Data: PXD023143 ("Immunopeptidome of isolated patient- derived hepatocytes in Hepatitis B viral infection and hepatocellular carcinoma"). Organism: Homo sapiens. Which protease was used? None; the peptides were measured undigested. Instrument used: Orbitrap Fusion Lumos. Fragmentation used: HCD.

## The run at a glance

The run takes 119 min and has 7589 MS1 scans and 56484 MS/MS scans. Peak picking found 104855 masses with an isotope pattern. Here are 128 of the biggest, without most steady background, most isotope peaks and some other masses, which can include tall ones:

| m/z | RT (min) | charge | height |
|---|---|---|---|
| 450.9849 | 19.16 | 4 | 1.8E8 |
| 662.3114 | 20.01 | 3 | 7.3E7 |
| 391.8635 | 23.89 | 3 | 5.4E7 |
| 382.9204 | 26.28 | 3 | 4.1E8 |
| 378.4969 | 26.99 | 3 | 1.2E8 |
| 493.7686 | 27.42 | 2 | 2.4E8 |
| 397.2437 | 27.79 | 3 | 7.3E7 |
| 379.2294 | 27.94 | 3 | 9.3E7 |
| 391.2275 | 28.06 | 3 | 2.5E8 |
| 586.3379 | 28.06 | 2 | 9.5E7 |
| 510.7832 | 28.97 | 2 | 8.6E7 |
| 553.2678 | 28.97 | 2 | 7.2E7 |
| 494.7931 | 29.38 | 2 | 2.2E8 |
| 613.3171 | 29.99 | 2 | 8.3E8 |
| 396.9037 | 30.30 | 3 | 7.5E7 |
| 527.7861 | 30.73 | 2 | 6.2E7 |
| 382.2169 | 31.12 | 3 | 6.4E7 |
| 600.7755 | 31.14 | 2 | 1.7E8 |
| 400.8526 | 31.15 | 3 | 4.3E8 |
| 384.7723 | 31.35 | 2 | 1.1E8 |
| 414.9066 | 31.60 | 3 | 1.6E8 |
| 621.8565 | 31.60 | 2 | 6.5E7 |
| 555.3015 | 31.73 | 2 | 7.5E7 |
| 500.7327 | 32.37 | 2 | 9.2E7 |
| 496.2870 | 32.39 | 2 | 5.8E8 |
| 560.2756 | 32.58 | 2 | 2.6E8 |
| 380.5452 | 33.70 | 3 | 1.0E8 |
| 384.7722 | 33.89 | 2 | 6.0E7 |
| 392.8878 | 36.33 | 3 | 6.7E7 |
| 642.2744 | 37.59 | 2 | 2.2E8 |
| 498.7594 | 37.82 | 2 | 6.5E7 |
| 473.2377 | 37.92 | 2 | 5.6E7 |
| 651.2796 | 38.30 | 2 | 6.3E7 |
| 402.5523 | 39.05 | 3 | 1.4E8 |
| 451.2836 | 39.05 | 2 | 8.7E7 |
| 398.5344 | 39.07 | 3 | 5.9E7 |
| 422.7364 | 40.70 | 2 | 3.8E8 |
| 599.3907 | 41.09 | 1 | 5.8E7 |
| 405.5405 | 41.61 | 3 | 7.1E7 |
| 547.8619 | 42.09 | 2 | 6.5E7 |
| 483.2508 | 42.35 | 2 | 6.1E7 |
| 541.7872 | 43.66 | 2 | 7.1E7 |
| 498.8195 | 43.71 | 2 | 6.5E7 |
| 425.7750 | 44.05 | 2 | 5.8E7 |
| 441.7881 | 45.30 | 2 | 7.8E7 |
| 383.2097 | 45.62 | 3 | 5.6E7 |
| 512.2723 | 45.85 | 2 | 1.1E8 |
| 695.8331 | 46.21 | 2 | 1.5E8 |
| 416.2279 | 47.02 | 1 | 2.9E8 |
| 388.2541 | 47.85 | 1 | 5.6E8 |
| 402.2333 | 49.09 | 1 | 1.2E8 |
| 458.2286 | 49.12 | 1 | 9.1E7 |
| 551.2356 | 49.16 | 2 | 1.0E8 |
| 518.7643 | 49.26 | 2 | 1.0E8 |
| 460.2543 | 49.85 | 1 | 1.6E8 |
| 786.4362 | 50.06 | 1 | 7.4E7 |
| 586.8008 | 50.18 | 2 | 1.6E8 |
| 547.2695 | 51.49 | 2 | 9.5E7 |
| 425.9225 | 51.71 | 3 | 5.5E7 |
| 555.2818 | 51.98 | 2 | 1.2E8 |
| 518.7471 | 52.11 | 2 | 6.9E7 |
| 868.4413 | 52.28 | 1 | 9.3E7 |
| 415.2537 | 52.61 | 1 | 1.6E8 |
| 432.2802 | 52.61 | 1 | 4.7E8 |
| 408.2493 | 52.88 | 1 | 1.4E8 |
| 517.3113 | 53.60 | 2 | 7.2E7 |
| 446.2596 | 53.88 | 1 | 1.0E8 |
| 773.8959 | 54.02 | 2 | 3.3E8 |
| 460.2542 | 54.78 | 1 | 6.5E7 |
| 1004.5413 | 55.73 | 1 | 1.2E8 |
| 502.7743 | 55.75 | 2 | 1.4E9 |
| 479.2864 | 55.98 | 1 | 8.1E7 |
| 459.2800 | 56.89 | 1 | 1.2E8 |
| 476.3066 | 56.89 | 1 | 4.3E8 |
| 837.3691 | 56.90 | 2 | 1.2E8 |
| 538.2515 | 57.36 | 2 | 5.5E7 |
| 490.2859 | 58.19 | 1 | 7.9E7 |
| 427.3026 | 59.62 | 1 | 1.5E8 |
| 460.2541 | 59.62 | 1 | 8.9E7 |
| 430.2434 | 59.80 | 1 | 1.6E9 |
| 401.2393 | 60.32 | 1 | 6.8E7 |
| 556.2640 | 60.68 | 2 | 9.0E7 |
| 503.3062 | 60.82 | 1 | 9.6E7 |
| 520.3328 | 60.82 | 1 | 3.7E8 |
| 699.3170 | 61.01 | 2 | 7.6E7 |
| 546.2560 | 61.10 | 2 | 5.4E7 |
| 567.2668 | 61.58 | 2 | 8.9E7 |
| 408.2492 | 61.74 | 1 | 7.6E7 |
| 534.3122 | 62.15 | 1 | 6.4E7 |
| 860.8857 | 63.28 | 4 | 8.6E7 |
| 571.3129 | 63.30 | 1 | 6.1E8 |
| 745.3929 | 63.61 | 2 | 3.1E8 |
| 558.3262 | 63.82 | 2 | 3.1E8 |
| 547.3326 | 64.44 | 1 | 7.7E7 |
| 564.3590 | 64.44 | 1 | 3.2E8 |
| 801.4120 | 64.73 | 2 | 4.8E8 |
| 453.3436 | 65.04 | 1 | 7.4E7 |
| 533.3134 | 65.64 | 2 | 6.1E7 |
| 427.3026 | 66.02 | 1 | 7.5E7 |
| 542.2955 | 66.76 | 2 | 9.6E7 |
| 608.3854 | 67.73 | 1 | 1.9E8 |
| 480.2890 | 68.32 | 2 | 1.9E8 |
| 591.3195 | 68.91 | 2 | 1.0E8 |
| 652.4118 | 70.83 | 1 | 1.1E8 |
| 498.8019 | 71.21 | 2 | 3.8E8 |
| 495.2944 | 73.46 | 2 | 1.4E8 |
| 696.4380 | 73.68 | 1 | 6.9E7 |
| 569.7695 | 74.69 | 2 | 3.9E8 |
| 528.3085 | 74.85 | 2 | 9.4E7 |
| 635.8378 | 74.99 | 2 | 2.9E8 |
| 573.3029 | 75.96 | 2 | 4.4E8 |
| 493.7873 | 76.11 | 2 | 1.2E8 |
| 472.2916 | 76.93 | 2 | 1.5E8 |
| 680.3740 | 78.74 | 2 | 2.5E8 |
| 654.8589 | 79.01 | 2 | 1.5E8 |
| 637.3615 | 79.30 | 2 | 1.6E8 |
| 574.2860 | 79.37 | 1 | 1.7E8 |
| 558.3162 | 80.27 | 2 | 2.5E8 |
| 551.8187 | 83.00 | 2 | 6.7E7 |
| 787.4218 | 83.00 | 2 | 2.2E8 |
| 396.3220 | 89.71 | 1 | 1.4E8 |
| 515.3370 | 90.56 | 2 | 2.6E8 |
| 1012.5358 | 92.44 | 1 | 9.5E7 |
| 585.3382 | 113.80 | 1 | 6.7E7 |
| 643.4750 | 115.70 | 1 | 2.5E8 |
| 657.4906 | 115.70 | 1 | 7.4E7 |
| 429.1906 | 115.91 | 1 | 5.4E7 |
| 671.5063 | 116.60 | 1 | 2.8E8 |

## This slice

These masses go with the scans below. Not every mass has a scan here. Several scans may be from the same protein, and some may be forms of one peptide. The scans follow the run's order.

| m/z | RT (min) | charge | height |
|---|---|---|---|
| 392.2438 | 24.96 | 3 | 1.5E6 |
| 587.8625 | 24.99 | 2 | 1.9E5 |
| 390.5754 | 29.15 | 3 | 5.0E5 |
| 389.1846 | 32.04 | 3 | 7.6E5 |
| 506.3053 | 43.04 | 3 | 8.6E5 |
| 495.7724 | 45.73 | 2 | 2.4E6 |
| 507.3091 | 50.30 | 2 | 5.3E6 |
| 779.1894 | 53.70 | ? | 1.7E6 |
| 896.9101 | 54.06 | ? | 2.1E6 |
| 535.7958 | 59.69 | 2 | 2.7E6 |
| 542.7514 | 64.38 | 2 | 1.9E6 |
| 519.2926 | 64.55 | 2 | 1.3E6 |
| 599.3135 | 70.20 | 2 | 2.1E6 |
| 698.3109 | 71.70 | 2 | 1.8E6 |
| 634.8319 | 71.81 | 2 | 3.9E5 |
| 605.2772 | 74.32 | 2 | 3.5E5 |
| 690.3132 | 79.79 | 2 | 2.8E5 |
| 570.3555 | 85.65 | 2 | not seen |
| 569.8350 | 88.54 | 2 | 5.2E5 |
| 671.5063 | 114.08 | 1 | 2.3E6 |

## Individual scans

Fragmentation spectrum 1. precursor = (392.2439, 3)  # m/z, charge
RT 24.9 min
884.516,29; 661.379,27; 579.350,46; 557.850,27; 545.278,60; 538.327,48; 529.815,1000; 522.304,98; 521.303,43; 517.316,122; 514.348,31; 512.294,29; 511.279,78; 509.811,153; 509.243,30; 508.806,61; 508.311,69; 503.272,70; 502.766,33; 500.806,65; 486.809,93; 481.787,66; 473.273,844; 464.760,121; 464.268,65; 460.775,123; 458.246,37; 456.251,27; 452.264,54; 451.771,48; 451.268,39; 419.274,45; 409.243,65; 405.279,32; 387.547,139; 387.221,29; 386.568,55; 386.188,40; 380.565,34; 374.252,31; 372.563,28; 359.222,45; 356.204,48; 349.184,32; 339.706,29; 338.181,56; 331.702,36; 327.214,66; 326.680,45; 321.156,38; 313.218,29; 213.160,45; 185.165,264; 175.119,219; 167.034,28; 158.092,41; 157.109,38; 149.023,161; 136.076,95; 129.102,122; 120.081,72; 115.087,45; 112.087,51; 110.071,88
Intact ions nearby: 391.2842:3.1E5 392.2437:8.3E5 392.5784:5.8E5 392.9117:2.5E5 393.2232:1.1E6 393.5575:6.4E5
What each peak is: 175.119 = y1, 338.181 = y2, 451.268 = y3, 522.304 = y4, 339.706 = y5^2, 481.787 = y7^2, 538.327 = y8^2, 359.222 = y8^3, 213.160 = b2, 327.214 = b5^2, 419.274 = b7^2, 500.806 = b8^2, 157.109 = y1-H2O, 158.092 = y1-NH3, 321.156 = y2-NH3, 661.379 = y5-NH3, 409.243 = y6-NH3^2, 473.273 = y7-NH3^2, 529.815 = y8-NH3^2, 185.165 = a2, 386.568 = parent-NH3^3, 112.087 = imm R-NH3, 136.076 = imm Y
Call: VIQRRAIYR (99%)
From: Paired amphipathic helix protein Sin3b (SIN3B, O75182)

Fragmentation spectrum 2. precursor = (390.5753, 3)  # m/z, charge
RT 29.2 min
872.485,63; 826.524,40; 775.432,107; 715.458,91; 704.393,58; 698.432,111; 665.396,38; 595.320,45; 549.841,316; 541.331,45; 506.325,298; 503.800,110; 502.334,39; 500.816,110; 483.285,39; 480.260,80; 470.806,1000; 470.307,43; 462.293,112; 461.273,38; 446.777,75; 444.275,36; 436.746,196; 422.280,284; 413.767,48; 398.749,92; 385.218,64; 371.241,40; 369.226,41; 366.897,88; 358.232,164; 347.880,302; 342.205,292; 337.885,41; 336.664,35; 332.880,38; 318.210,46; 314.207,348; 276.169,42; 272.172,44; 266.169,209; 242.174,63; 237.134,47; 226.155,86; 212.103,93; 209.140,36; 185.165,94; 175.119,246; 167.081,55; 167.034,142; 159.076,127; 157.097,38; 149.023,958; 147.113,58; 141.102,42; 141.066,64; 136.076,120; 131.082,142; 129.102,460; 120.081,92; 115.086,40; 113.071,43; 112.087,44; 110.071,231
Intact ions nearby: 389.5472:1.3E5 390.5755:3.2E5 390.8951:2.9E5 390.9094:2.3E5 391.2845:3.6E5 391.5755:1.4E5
What each peak is: 175.119 = y1, 276.169 = y2, 715.458 = y6, 358.232 = y6^2, 422.280 = y7^2, 470.806 = y8^2, 314.207 = y8^3, 506.325 = y9^2, 337.885 = y9^3, 549.841 = y10^2, 366.897 = y10^3, 159.076 = b2, 698.432 = y6-NH3, 826.524 = y7-NH3, 413.767 = y7-NH3^2, 462.293 = y8-NH3^2, 541.331 = y10-NH3^2, 141.066 = b2-H2O, 212.103 = b3-H2O, 131.082 = a2, 371.241 = LRT internal, 112.087 = imm R-NH3
Call: ASAPKGILRTR (99%)
From: Clathrin heavy chain 2 (CLTCL1, P53675)

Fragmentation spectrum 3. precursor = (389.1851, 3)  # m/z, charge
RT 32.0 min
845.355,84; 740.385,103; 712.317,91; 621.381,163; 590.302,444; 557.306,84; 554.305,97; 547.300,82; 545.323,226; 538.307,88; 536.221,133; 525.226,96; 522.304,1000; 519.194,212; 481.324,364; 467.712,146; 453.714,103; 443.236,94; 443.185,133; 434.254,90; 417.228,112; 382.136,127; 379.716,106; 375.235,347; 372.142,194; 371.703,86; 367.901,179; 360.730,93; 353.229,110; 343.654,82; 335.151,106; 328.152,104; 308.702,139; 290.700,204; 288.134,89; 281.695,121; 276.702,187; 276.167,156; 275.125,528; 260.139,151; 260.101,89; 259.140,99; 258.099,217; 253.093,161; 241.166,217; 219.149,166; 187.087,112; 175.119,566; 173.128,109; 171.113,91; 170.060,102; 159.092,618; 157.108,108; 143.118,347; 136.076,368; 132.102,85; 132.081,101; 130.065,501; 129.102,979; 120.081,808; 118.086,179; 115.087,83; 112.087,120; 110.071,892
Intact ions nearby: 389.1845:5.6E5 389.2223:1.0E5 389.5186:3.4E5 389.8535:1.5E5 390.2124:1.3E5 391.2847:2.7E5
What each peak is: 118.086 = y1, 275.125 = b2, 519.194 = b4, 260.101 = b4^2, 467.712 = b7^2, 372.142 = b3-H2O, 382.136 = HDE internal, 110.071 = imm H, 159.092 = imm W
Call: HHDEKTWNV (95%)
From: Phosphatidylinositol 3-kinase regulatory subunit alpha (PIK3R1, P27986)
Looks chimeric with: RLM(+15.99)KVFVTR (3+), giving 175.119 = y1, 276.167 = y2, 375.235 = y3, 417.228 = b3, 522.304 = y4, 545.323 = b4

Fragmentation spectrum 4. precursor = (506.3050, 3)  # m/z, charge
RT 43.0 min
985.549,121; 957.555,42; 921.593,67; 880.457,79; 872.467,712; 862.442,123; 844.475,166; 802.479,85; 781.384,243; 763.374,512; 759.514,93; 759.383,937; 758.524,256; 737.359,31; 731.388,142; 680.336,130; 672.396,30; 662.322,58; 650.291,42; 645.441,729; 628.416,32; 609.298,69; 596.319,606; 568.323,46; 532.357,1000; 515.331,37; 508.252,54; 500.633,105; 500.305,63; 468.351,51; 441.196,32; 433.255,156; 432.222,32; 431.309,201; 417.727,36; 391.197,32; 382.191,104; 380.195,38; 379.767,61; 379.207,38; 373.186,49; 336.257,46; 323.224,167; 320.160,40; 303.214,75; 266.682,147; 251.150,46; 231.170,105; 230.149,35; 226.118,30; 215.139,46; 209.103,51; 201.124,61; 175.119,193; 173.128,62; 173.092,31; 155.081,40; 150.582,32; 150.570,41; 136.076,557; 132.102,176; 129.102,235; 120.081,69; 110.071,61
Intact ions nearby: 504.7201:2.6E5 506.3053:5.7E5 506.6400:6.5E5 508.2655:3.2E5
What each peak is: 175.119 = y1, 303.214 = y2, 431.309 = y3, 532.357 = y4, 266.682 = y4^2, 645.441 = y5, 323.224 = y5^2, 758.524 = y6, 379.767 = y6^2, 921.593 = y7, 433.255 = b3, 596.319 = b4, 759.383 = b5, 380.195 = b5^2, 872.467 = b6, 985.549 = b7, 515.331 = y4-NH3, 628.416 = y5-NH3, 672.396 = y10-NH3^2, 568.323 = a4, 731.388 = a5, 844.475 = a6, 957.555 = a7, 500.305 = parent-H2O^3, 500.633 = parent-NH3^3, 215.139 = IT internal, 230.149 = TK internal, 136.076 = imm Y
Call: RYIYYLITKKR (99%)
From: ADP-ribose glycohydrolase OARD1 (OARD1, Q9Y530)

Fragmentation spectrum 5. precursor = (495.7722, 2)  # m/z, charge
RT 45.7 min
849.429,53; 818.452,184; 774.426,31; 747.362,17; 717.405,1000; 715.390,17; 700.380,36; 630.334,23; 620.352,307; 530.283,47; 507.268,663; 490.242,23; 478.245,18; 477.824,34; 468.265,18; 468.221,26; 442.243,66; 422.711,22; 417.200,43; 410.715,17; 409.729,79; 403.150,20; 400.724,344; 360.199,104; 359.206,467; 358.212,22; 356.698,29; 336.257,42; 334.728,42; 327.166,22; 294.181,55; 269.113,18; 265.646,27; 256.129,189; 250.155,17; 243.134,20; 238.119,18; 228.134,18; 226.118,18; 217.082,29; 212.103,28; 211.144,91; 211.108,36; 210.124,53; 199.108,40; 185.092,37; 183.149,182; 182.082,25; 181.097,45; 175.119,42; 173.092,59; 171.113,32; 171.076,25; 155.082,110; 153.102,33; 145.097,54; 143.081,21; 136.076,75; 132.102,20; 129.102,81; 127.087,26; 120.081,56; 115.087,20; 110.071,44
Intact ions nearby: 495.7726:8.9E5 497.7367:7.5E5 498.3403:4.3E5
What each peak is: 175.119 = y1, 360.199 = y3, 507.268 = y4, 620.352 = y5, 717.405 = y6, 359.206 = y6^2, 818.452 = y7, 409.729 = y7^2, 173.092 = b2, 490.242 = y4-NH3, 700.380 = y6-NH3, 400.724 = y7-H2O^2, 155.082 = b2-H2O, 256.129 = b3-H2O, 145.097 = a2, 171.113 = TP-CO internal, 181.097 = TP-H2O internal, 183.149 = PI-CO internal, 199.108 = TP internal, 211.144 = PI internal, 358.212 = PIF internal, 120.081 = imm F
Call: ATTPIFANR (99%)
From: A-kinase anchor protein 13 (AKAP13, Q12802)

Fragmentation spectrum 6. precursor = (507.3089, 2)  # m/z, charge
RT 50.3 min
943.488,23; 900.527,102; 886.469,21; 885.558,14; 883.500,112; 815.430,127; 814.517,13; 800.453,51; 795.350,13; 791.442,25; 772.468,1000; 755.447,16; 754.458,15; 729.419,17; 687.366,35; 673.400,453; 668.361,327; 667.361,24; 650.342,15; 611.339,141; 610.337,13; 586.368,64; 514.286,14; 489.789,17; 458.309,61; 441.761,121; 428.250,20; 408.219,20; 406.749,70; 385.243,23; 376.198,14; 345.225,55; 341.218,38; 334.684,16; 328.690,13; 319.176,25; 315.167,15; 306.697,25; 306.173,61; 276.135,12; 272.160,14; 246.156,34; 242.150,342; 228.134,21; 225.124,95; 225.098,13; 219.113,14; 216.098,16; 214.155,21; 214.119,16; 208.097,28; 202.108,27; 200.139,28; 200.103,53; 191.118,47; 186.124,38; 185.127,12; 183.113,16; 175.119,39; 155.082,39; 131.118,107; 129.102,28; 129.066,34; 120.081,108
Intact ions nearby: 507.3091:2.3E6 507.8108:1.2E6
What each peak is: 175.119 = y1, 246.156 = y2, 345.225 = y3, 458.309 = y4, 586.368 = y5, 673.400 = y6, 772.468 = y7, 900.527 = y8, 242.150 = b2, 341.218 = b3, 428.250 = b4, 328.690 = y6-NH3^2, 754.458 = y7-H2O, 755.447 = y7-NH3, 883.500 = y8-NH3, 441.761 = y8-H2O^2, 225.124 = b2-NH3, 214.155 = a2, 200.139 = QV-CO internal, 216.098 = SQ internal, 228.134 = QV internal, 315.167 = QVS internal
Call: IQVSQIVAR (99%)
From: L-xylulose reductase (DCXR, Q7Z4W1)

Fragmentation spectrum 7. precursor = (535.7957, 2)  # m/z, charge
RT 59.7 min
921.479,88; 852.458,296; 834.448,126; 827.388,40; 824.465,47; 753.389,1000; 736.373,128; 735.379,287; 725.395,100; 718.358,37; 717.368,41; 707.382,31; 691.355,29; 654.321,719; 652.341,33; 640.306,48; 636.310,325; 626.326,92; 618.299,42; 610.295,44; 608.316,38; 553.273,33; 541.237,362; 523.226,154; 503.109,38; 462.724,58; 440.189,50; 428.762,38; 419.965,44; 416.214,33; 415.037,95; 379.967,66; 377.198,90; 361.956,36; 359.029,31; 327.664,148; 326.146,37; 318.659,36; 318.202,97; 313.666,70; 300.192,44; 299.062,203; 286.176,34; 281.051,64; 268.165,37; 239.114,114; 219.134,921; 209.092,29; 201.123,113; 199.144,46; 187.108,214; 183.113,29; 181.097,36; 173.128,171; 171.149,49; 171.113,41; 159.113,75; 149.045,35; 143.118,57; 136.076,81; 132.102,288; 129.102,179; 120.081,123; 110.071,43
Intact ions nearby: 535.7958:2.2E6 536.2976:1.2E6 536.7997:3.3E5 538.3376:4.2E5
What each peak is: 132.102 = y1, 219.134 = y2, 318.202 = y3, 239.114 = b2, 326.146 = b3, 440.189 = b4, 541.237 = b5, 654.321 = b6, 327.664 = b6^2, 753.389 = b7, 377.198 = b7^2, 852.458 = b8, 201.123 = y2-H2O, 300.192 = y3-H2O, 523.226 = b5-H2O, 636.310 = b6-H2O, 318.659 = b6-H2O^2, 735.379 = b7-H2O, 834.448 = b8-H2O, 921.479 = b9-H2O, 626.326 = a6, 725.395 = a7, 824.465 = a8, 159.113 = VS-CO internal, 171.149 = VV-CO internal, 187.108 = VS internal, 199.144 = VV internal, 268.165 = VVS-H2O internal, 286.176 = VVS internal, 416.214 = SNTI internal, 110.071 = imm H
Call: THSNTIVVSL (99%)
From: Syntaxin-5 (STX5, Q13190)

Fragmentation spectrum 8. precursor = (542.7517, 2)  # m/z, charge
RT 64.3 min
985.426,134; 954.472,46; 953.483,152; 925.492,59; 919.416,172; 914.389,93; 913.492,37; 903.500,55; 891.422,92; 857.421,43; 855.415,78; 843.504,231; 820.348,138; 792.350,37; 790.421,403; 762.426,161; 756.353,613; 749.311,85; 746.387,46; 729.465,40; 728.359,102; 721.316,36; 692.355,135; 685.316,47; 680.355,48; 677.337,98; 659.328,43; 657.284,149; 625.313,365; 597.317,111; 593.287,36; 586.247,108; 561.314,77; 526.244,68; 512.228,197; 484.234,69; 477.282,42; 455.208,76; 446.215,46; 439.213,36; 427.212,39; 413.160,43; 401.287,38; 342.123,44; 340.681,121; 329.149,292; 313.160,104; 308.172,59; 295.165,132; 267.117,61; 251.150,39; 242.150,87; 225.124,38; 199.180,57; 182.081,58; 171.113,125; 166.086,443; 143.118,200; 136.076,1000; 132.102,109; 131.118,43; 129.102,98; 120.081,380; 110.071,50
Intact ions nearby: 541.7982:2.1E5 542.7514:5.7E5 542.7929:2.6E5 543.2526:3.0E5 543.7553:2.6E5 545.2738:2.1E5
What each peak is: 166.086 = y1, 329.149 = y2, 914.389 = y7, 985.426 = y8, 171.113 = b2, 512.228 = b5, 625.313 = b6, 313.160 = b6^2, 756.353 = b7, 919.416 = b8, 561.314 = b6-CH4SO, 692.355 = b7-CH4SO, 855.415 = b8-CH4SO, 143.118 = a2, 484.234 = a5, 597.317 = a6, 728.359 = a7, 891.422 = a8, 251.150 = HI internal, 308.172 = GHI internal, 342.123 = M(+15.99)GH internal, 413.160 = AM(+15.99)GH internal, 439.213 = GHIM internal, 455.208 = M(+15.99)GHI internal, 110.071 = imm H, 120.081 = imm F, 136.076 = imm Y
Call: VAM(+15.99)GHIMYF (98%)
From: Ferroportin (SLC40A1, Q9NP59)

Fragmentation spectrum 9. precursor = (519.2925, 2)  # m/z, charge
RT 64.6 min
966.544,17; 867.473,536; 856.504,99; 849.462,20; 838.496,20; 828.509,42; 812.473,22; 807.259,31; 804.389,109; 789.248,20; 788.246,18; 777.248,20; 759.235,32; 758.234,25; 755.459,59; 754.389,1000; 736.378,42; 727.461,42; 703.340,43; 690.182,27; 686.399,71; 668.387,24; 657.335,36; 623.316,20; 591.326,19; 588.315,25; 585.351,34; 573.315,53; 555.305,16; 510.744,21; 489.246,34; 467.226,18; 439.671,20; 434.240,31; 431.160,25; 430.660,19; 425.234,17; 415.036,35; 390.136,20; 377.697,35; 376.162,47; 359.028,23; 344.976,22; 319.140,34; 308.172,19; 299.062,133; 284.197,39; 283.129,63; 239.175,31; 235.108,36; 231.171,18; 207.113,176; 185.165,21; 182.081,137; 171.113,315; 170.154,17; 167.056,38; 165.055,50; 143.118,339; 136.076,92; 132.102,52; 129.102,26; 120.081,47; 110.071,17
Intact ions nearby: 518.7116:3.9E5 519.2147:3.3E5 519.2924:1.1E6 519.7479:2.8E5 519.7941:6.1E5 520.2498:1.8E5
What each peak is: 182.081 = y1, 283.129 = y2, 657.335 = y5, 754.389 = y6, 377.697 = y6^2, 867.473 = y7, 434.240 = y7^2, 966.544 = y8, 171.113 = b2, 284.197 = b3, 755.459 = b7, 856.504 = b8, 736.378 = y6-H2O, 849.462 = y7-H2O, 425.234 = y7-H2O^2, 838.496 = b8-H2O, 143.118 = a2, 727.461 = a7, 828.509 = a8, 573.315 = PRAFT internal, 120.081 = imm F, 136.076 = imm Y
Call: AVLPRAFTY (99%)
From: Fibrocystin (PKHD1, P08F94)
Looks chimeric with: SFTDVIGHY (2+), giving 235.108 = b2, 319.140 = y2, 376.162 = y3, 489.246 = y4, 588.315 = y5, 703.340 = y6, 804.389 = y7

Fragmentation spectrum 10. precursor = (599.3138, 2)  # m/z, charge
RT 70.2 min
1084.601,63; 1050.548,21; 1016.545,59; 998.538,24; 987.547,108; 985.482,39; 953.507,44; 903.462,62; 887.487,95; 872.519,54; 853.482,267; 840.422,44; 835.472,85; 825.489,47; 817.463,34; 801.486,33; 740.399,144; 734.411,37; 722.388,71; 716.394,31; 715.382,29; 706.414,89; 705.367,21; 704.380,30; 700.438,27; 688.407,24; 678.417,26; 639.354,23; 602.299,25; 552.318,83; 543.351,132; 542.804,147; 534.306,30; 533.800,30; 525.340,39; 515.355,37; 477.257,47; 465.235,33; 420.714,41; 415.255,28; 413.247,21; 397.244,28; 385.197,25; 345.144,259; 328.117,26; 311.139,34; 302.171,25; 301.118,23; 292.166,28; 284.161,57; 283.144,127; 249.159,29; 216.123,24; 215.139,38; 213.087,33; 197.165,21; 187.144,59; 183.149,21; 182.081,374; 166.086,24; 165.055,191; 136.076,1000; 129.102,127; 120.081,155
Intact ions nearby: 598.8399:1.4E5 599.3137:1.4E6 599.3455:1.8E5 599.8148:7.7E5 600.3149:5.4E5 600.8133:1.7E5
What each peak is: 182.081 = y1, 345.144 = y2, 887.487 = y7, 1050.548 = y8, 311.139 = b2, 552.318 = b4, 639.354 = b5, 740.399 = b6, 853.482 = b7, 1016.545 = b8, 534.306 = b4-H2O, 722.388 = b6-H2O, 835.472 = b7-H2O, 998.538 = b8-H2O, 283.144 = a2, 825.489 = a7, 187.144 = TL-CO internal, 215.139 = TL internal, 284.161 = IST-H2O internal, 292.166 = YK internal, 302.171 = IST internal, 415.255 = ISTL internal, 465.235 = STLY internal, 120.081 = imm F, 136.076 = imm Y
Call: FYKISTLYY (99%)
From: DnaJ homolog subfamily C member 3 (DNAJC3, Q13217)

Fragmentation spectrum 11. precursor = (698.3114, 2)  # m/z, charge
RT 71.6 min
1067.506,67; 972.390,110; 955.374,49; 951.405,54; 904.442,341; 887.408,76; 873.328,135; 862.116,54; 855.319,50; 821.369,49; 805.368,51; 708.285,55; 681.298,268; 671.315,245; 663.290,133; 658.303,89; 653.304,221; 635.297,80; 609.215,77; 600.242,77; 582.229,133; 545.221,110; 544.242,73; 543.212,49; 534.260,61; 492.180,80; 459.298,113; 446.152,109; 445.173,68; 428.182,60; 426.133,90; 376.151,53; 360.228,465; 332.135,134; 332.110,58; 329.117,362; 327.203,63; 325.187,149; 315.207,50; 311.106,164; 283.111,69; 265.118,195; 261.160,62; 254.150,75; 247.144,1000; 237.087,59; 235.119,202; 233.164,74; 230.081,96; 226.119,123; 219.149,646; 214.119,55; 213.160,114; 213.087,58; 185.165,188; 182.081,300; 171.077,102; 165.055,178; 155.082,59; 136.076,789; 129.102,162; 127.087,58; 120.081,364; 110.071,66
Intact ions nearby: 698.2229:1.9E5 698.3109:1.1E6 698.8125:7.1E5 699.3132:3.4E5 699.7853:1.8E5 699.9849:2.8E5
What each peak is: 182.081 = y1, 329.117 = y2, 492.180 = y3, 247.144 = b2, 360.228 = b3, 459.298 = b4, 904.442 = b8, 1067.506 = b9, 265.118 = y2-CH4SO, 311.106 = y2-H2O, 428.182 = y3-CH4SO, 543.212 = y4-CH4SO, 873.328 = y7-CH4SO, 972.390 = y8-CH4SO, 887.408 = b8-NH3, 219.149 = a2, 185.165 = IV-CO internal, 213.160 = IV internal, 214.119 = VN internal, 233.164 = FI-CO internal, 261.160 = FI internal, 327.203 = IVN internal, 332.110 = SED internal, 426.133 = DYM(+15.99) internal, 446.152 = NSED internal, 120.081 = imm F, 136.076 = imm Y
Call: VFIVNSEDYM(+15.99)Y (99%)
From: Paired amphipathic helix protein Sin3b (SIN3B, O75182)

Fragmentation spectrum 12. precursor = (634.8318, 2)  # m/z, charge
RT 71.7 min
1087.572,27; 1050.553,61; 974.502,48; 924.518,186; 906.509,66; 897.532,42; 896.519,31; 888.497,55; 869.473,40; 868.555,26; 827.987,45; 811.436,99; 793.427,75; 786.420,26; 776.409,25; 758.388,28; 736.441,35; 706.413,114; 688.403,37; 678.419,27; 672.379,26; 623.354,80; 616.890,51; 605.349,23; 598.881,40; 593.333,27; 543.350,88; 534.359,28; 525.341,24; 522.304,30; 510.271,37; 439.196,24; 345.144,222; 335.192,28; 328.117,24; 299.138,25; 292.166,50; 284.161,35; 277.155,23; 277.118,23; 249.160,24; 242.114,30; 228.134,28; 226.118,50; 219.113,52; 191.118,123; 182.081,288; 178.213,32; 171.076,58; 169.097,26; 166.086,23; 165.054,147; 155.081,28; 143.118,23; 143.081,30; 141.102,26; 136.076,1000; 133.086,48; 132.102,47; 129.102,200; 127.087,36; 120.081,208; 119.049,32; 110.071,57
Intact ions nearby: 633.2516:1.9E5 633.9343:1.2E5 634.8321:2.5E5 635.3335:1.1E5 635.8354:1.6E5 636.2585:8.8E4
Relative to scan 10, this peptide measures about 71.04 Da heavier. Recurring here: that scan's y1, y2 and y8. Moved by the same mass: scan 10's b4 to 623.354 (b5 here), b6 to 811.436 (b7 here), b7 to 924.518 (b8 here), b8 to 1087.572 (b9 here).
What each peak is: 182.081 = y1, 345.144 = y2, 1050.553 = y8, 219.113 = b2, 510.271 = b4, 623.354 = b5, 811.436 = b7, 924.518 = b8, 1087.572 = b9, 869.473 = y7-H2O, 605.349 = b5-H2O, 793.427 = b7-H2O, 906.509 = b8-H2O, 191.118 = a2, 896.519 = a8, 249.160 = LY-CO internal, 277.155 = LY internal, 292.166 = YK internal, 120.081 = imm F, 136.076 = imm Y
Call: AFYKISTLYY (99%)
From: DnaJ homolog subfamily C member 3 (DNAJC3, Q13217)

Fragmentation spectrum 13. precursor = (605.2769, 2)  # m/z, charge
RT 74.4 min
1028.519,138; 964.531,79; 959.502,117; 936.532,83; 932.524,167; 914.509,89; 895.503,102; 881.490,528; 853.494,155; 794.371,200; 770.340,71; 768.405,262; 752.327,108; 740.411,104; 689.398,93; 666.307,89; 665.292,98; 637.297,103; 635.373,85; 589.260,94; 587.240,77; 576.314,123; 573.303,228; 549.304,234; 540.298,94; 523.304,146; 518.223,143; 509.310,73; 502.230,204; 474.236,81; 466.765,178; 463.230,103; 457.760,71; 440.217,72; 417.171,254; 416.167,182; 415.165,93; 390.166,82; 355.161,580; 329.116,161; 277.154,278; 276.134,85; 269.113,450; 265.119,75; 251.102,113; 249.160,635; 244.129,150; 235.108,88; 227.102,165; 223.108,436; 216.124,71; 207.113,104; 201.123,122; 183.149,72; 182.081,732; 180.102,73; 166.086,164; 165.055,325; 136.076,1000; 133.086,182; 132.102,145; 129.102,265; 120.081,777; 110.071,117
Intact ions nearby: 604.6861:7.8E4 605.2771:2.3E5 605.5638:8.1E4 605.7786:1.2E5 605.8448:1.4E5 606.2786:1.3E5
What each peak is: 182.081 = y1, 269.113 = y2, 770.340 = y6, 277.154 = b2, 440.217 = b3, 666.307 = b5, 794.371 = b6, 251.102 = y2-H2O, 752.327 = y6-H2O, 249.160 = a2, 355.161 = PEQ internal, 390.166 = YPE internal, 502.230 = PEQF internal, 518.223 = YPEQ internal, 589.260 = PEQFS internal, 120.081 = imm F, 136.076 = imm Y
Call: YIYPEQFSY (99%)
From: General transcription and DNA repair factor IIH helicase subunit XPD (ERCC2, P18074)

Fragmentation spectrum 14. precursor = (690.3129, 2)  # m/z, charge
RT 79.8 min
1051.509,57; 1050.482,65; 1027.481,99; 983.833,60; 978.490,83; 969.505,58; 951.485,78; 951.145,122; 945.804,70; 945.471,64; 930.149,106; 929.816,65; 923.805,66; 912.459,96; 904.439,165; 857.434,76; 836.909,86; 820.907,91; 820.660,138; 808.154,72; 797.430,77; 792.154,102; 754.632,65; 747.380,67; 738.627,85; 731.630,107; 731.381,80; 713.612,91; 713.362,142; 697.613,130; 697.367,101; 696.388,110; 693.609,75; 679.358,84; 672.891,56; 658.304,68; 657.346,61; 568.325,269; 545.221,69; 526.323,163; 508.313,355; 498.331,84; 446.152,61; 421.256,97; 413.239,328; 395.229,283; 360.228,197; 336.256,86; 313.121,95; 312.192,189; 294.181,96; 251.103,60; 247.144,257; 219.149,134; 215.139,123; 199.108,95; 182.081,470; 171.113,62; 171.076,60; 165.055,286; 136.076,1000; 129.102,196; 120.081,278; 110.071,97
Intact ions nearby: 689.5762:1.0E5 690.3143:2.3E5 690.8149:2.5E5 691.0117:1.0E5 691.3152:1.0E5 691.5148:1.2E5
Compared with scan 11, this peptide measures about 16.00 Da lighter. The peaks in common include that scan's b2, b3, b8 and y1. Moved by the same mass: scan 11's y2 to 313.121.
What each peak is: 182.081 = y1, 313.121 = y2, 247.144 = b2, 360.228 = b3, 904.439 = b8, 1050.482 = b9-NH3, 219.149 = a2, 446.152 = NSED internal, 120.081 = imm F, 136.076 = imm Y
Call: VFIVNSEDYMY (99%)
From: Paired amphipathic helix protein Sin3b (SIN3B, O75182)

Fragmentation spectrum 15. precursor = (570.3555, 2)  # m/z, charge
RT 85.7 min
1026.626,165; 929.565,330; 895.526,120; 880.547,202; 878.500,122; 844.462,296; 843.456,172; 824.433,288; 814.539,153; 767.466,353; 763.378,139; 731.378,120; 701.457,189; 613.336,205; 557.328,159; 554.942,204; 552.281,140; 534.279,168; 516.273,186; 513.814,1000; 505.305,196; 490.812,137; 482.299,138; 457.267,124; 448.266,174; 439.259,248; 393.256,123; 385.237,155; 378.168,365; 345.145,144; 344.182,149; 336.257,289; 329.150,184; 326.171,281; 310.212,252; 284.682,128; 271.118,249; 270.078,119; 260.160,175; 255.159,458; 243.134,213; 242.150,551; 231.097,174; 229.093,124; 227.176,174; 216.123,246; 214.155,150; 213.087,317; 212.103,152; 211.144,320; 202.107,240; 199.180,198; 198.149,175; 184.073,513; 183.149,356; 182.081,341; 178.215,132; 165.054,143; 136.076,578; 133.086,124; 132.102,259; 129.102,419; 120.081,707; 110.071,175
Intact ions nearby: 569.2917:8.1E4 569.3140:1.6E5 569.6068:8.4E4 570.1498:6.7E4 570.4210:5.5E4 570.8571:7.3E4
What each peak is: 132.102 = y1, 260.160 = y2, 701.457 = y6, 814.539 = y7, 929.565 = y8, 1026.626 = y9, 513.814 = y9^2, 211.144 = b2, 326.171 = b3, 439.259 = b4, 767.466 = b7, 880.547 = b8, 242.150 = y2-H2O, 243.134 = y2-NH3, 505.305 = y9-NH3^2, 183.149 = a2
Call: LPDLTKVIQL (99%)
From: DnaJ homolog subfamily C member 3 (DNAJC3, Q13217)

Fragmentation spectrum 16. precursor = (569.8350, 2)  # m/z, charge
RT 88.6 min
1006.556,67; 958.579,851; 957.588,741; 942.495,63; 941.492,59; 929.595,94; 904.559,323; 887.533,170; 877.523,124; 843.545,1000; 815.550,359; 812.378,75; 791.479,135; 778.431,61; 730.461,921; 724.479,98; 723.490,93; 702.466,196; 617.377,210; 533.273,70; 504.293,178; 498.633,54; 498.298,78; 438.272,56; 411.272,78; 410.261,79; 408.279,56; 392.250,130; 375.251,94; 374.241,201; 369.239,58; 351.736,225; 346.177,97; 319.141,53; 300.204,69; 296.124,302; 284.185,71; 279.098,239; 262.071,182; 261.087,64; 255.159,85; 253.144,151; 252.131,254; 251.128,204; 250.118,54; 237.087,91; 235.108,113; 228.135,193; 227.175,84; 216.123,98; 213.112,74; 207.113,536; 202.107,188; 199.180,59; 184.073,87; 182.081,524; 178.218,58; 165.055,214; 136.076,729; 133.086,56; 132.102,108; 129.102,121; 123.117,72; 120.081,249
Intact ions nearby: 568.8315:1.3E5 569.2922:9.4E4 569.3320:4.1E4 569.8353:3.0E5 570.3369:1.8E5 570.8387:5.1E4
What each peak is: 182.081 = y1, 296.124 = y2, 791.479 = y6, 904.559 = y7, 235.108 = b2, 504.293 = b4, 617.377 = b5, 730.461 = b6, 843.545 = b7, 957.588 = b8, 279.098 = y2-NH3, 887.533 = y7-NH3, 207.113 = a2, 702.466 = a6, 815.550 = a7, 929.595 = a8, 199.180 = LL-CO internal, 227.175 = LL internal, 228.135 = LN internal, 120.081 = imm F, 136.076 = imm Y
Call: SFIRLLLNY (99%)
From: Integrator complex subunit 1 (INTS1, Q8N201)

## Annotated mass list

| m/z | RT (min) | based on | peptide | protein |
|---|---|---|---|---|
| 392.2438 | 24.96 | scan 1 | VIQRRAIYR | SIN3B |
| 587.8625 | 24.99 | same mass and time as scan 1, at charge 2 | VIQRRAIYR | SIN3B |
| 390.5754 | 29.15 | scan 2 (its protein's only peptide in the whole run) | ASAPKGILRTR | CLTCL1 (rests on one peptide) |
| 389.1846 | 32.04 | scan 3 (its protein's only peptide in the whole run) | HHDEKTWNV | PIK3R1 (rests on one peptide) |
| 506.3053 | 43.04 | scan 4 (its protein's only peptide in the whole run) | RYIYYLITKKR | OARD1 (rests on one peptide) |
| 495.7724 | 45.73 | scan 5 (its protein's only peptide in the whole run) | ATTPIFANR | AKAP13 (rests on one peptide) |
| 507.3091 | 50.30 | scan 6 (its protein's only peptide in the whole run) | IQVSQIVAR | DCXR (rests on one peptide) |
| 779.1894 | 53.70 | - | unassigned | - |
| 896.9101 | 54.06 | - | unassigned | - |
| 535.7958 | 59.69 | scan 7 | THSNTIVVSL | STX5 |
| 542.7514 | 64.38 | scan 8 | VAM(+15.99)GHIMYF | SLC40A1 |
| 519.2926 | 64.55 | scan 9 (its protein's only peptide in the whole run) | AVLPRAFTY | PKHD1 (rests on one peptide) |
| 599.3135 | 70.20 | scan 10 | FYKISTLYY | DNAJC3 |
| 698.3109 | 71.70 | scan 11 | VFIVNSEDYM(+15.99)Y | SIN3B |
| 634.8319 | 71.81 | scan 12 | AFYKISTLYY | DNAJC3 |
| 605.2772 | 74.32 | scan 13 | YIYPEQFSY | ERCC2 |
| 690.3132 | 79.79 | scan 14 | VFIVNSEDYMY | SIN3B |
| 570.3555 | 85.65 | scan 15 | LPDLTKVIQL | DNAJC3 |
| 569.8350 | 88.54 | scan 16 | SFIRLLLNY | INTS1 |
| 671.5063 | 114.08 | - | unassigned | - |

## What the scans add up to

- Scans 1, 11 and 14: 2 peptides of Paired amphipathic helix protein Sin3b (SIN3B, O75182). These scans cover residues 538-546 and 1066-1076 of its 1162 residues.
- Scans 10, 12 and 15: 3 peptides of DnaJ homolog subfamily C member 3 (DNAJC3, Q13217). These scans cover residues 91-100 and 224-233 of its 504 residues.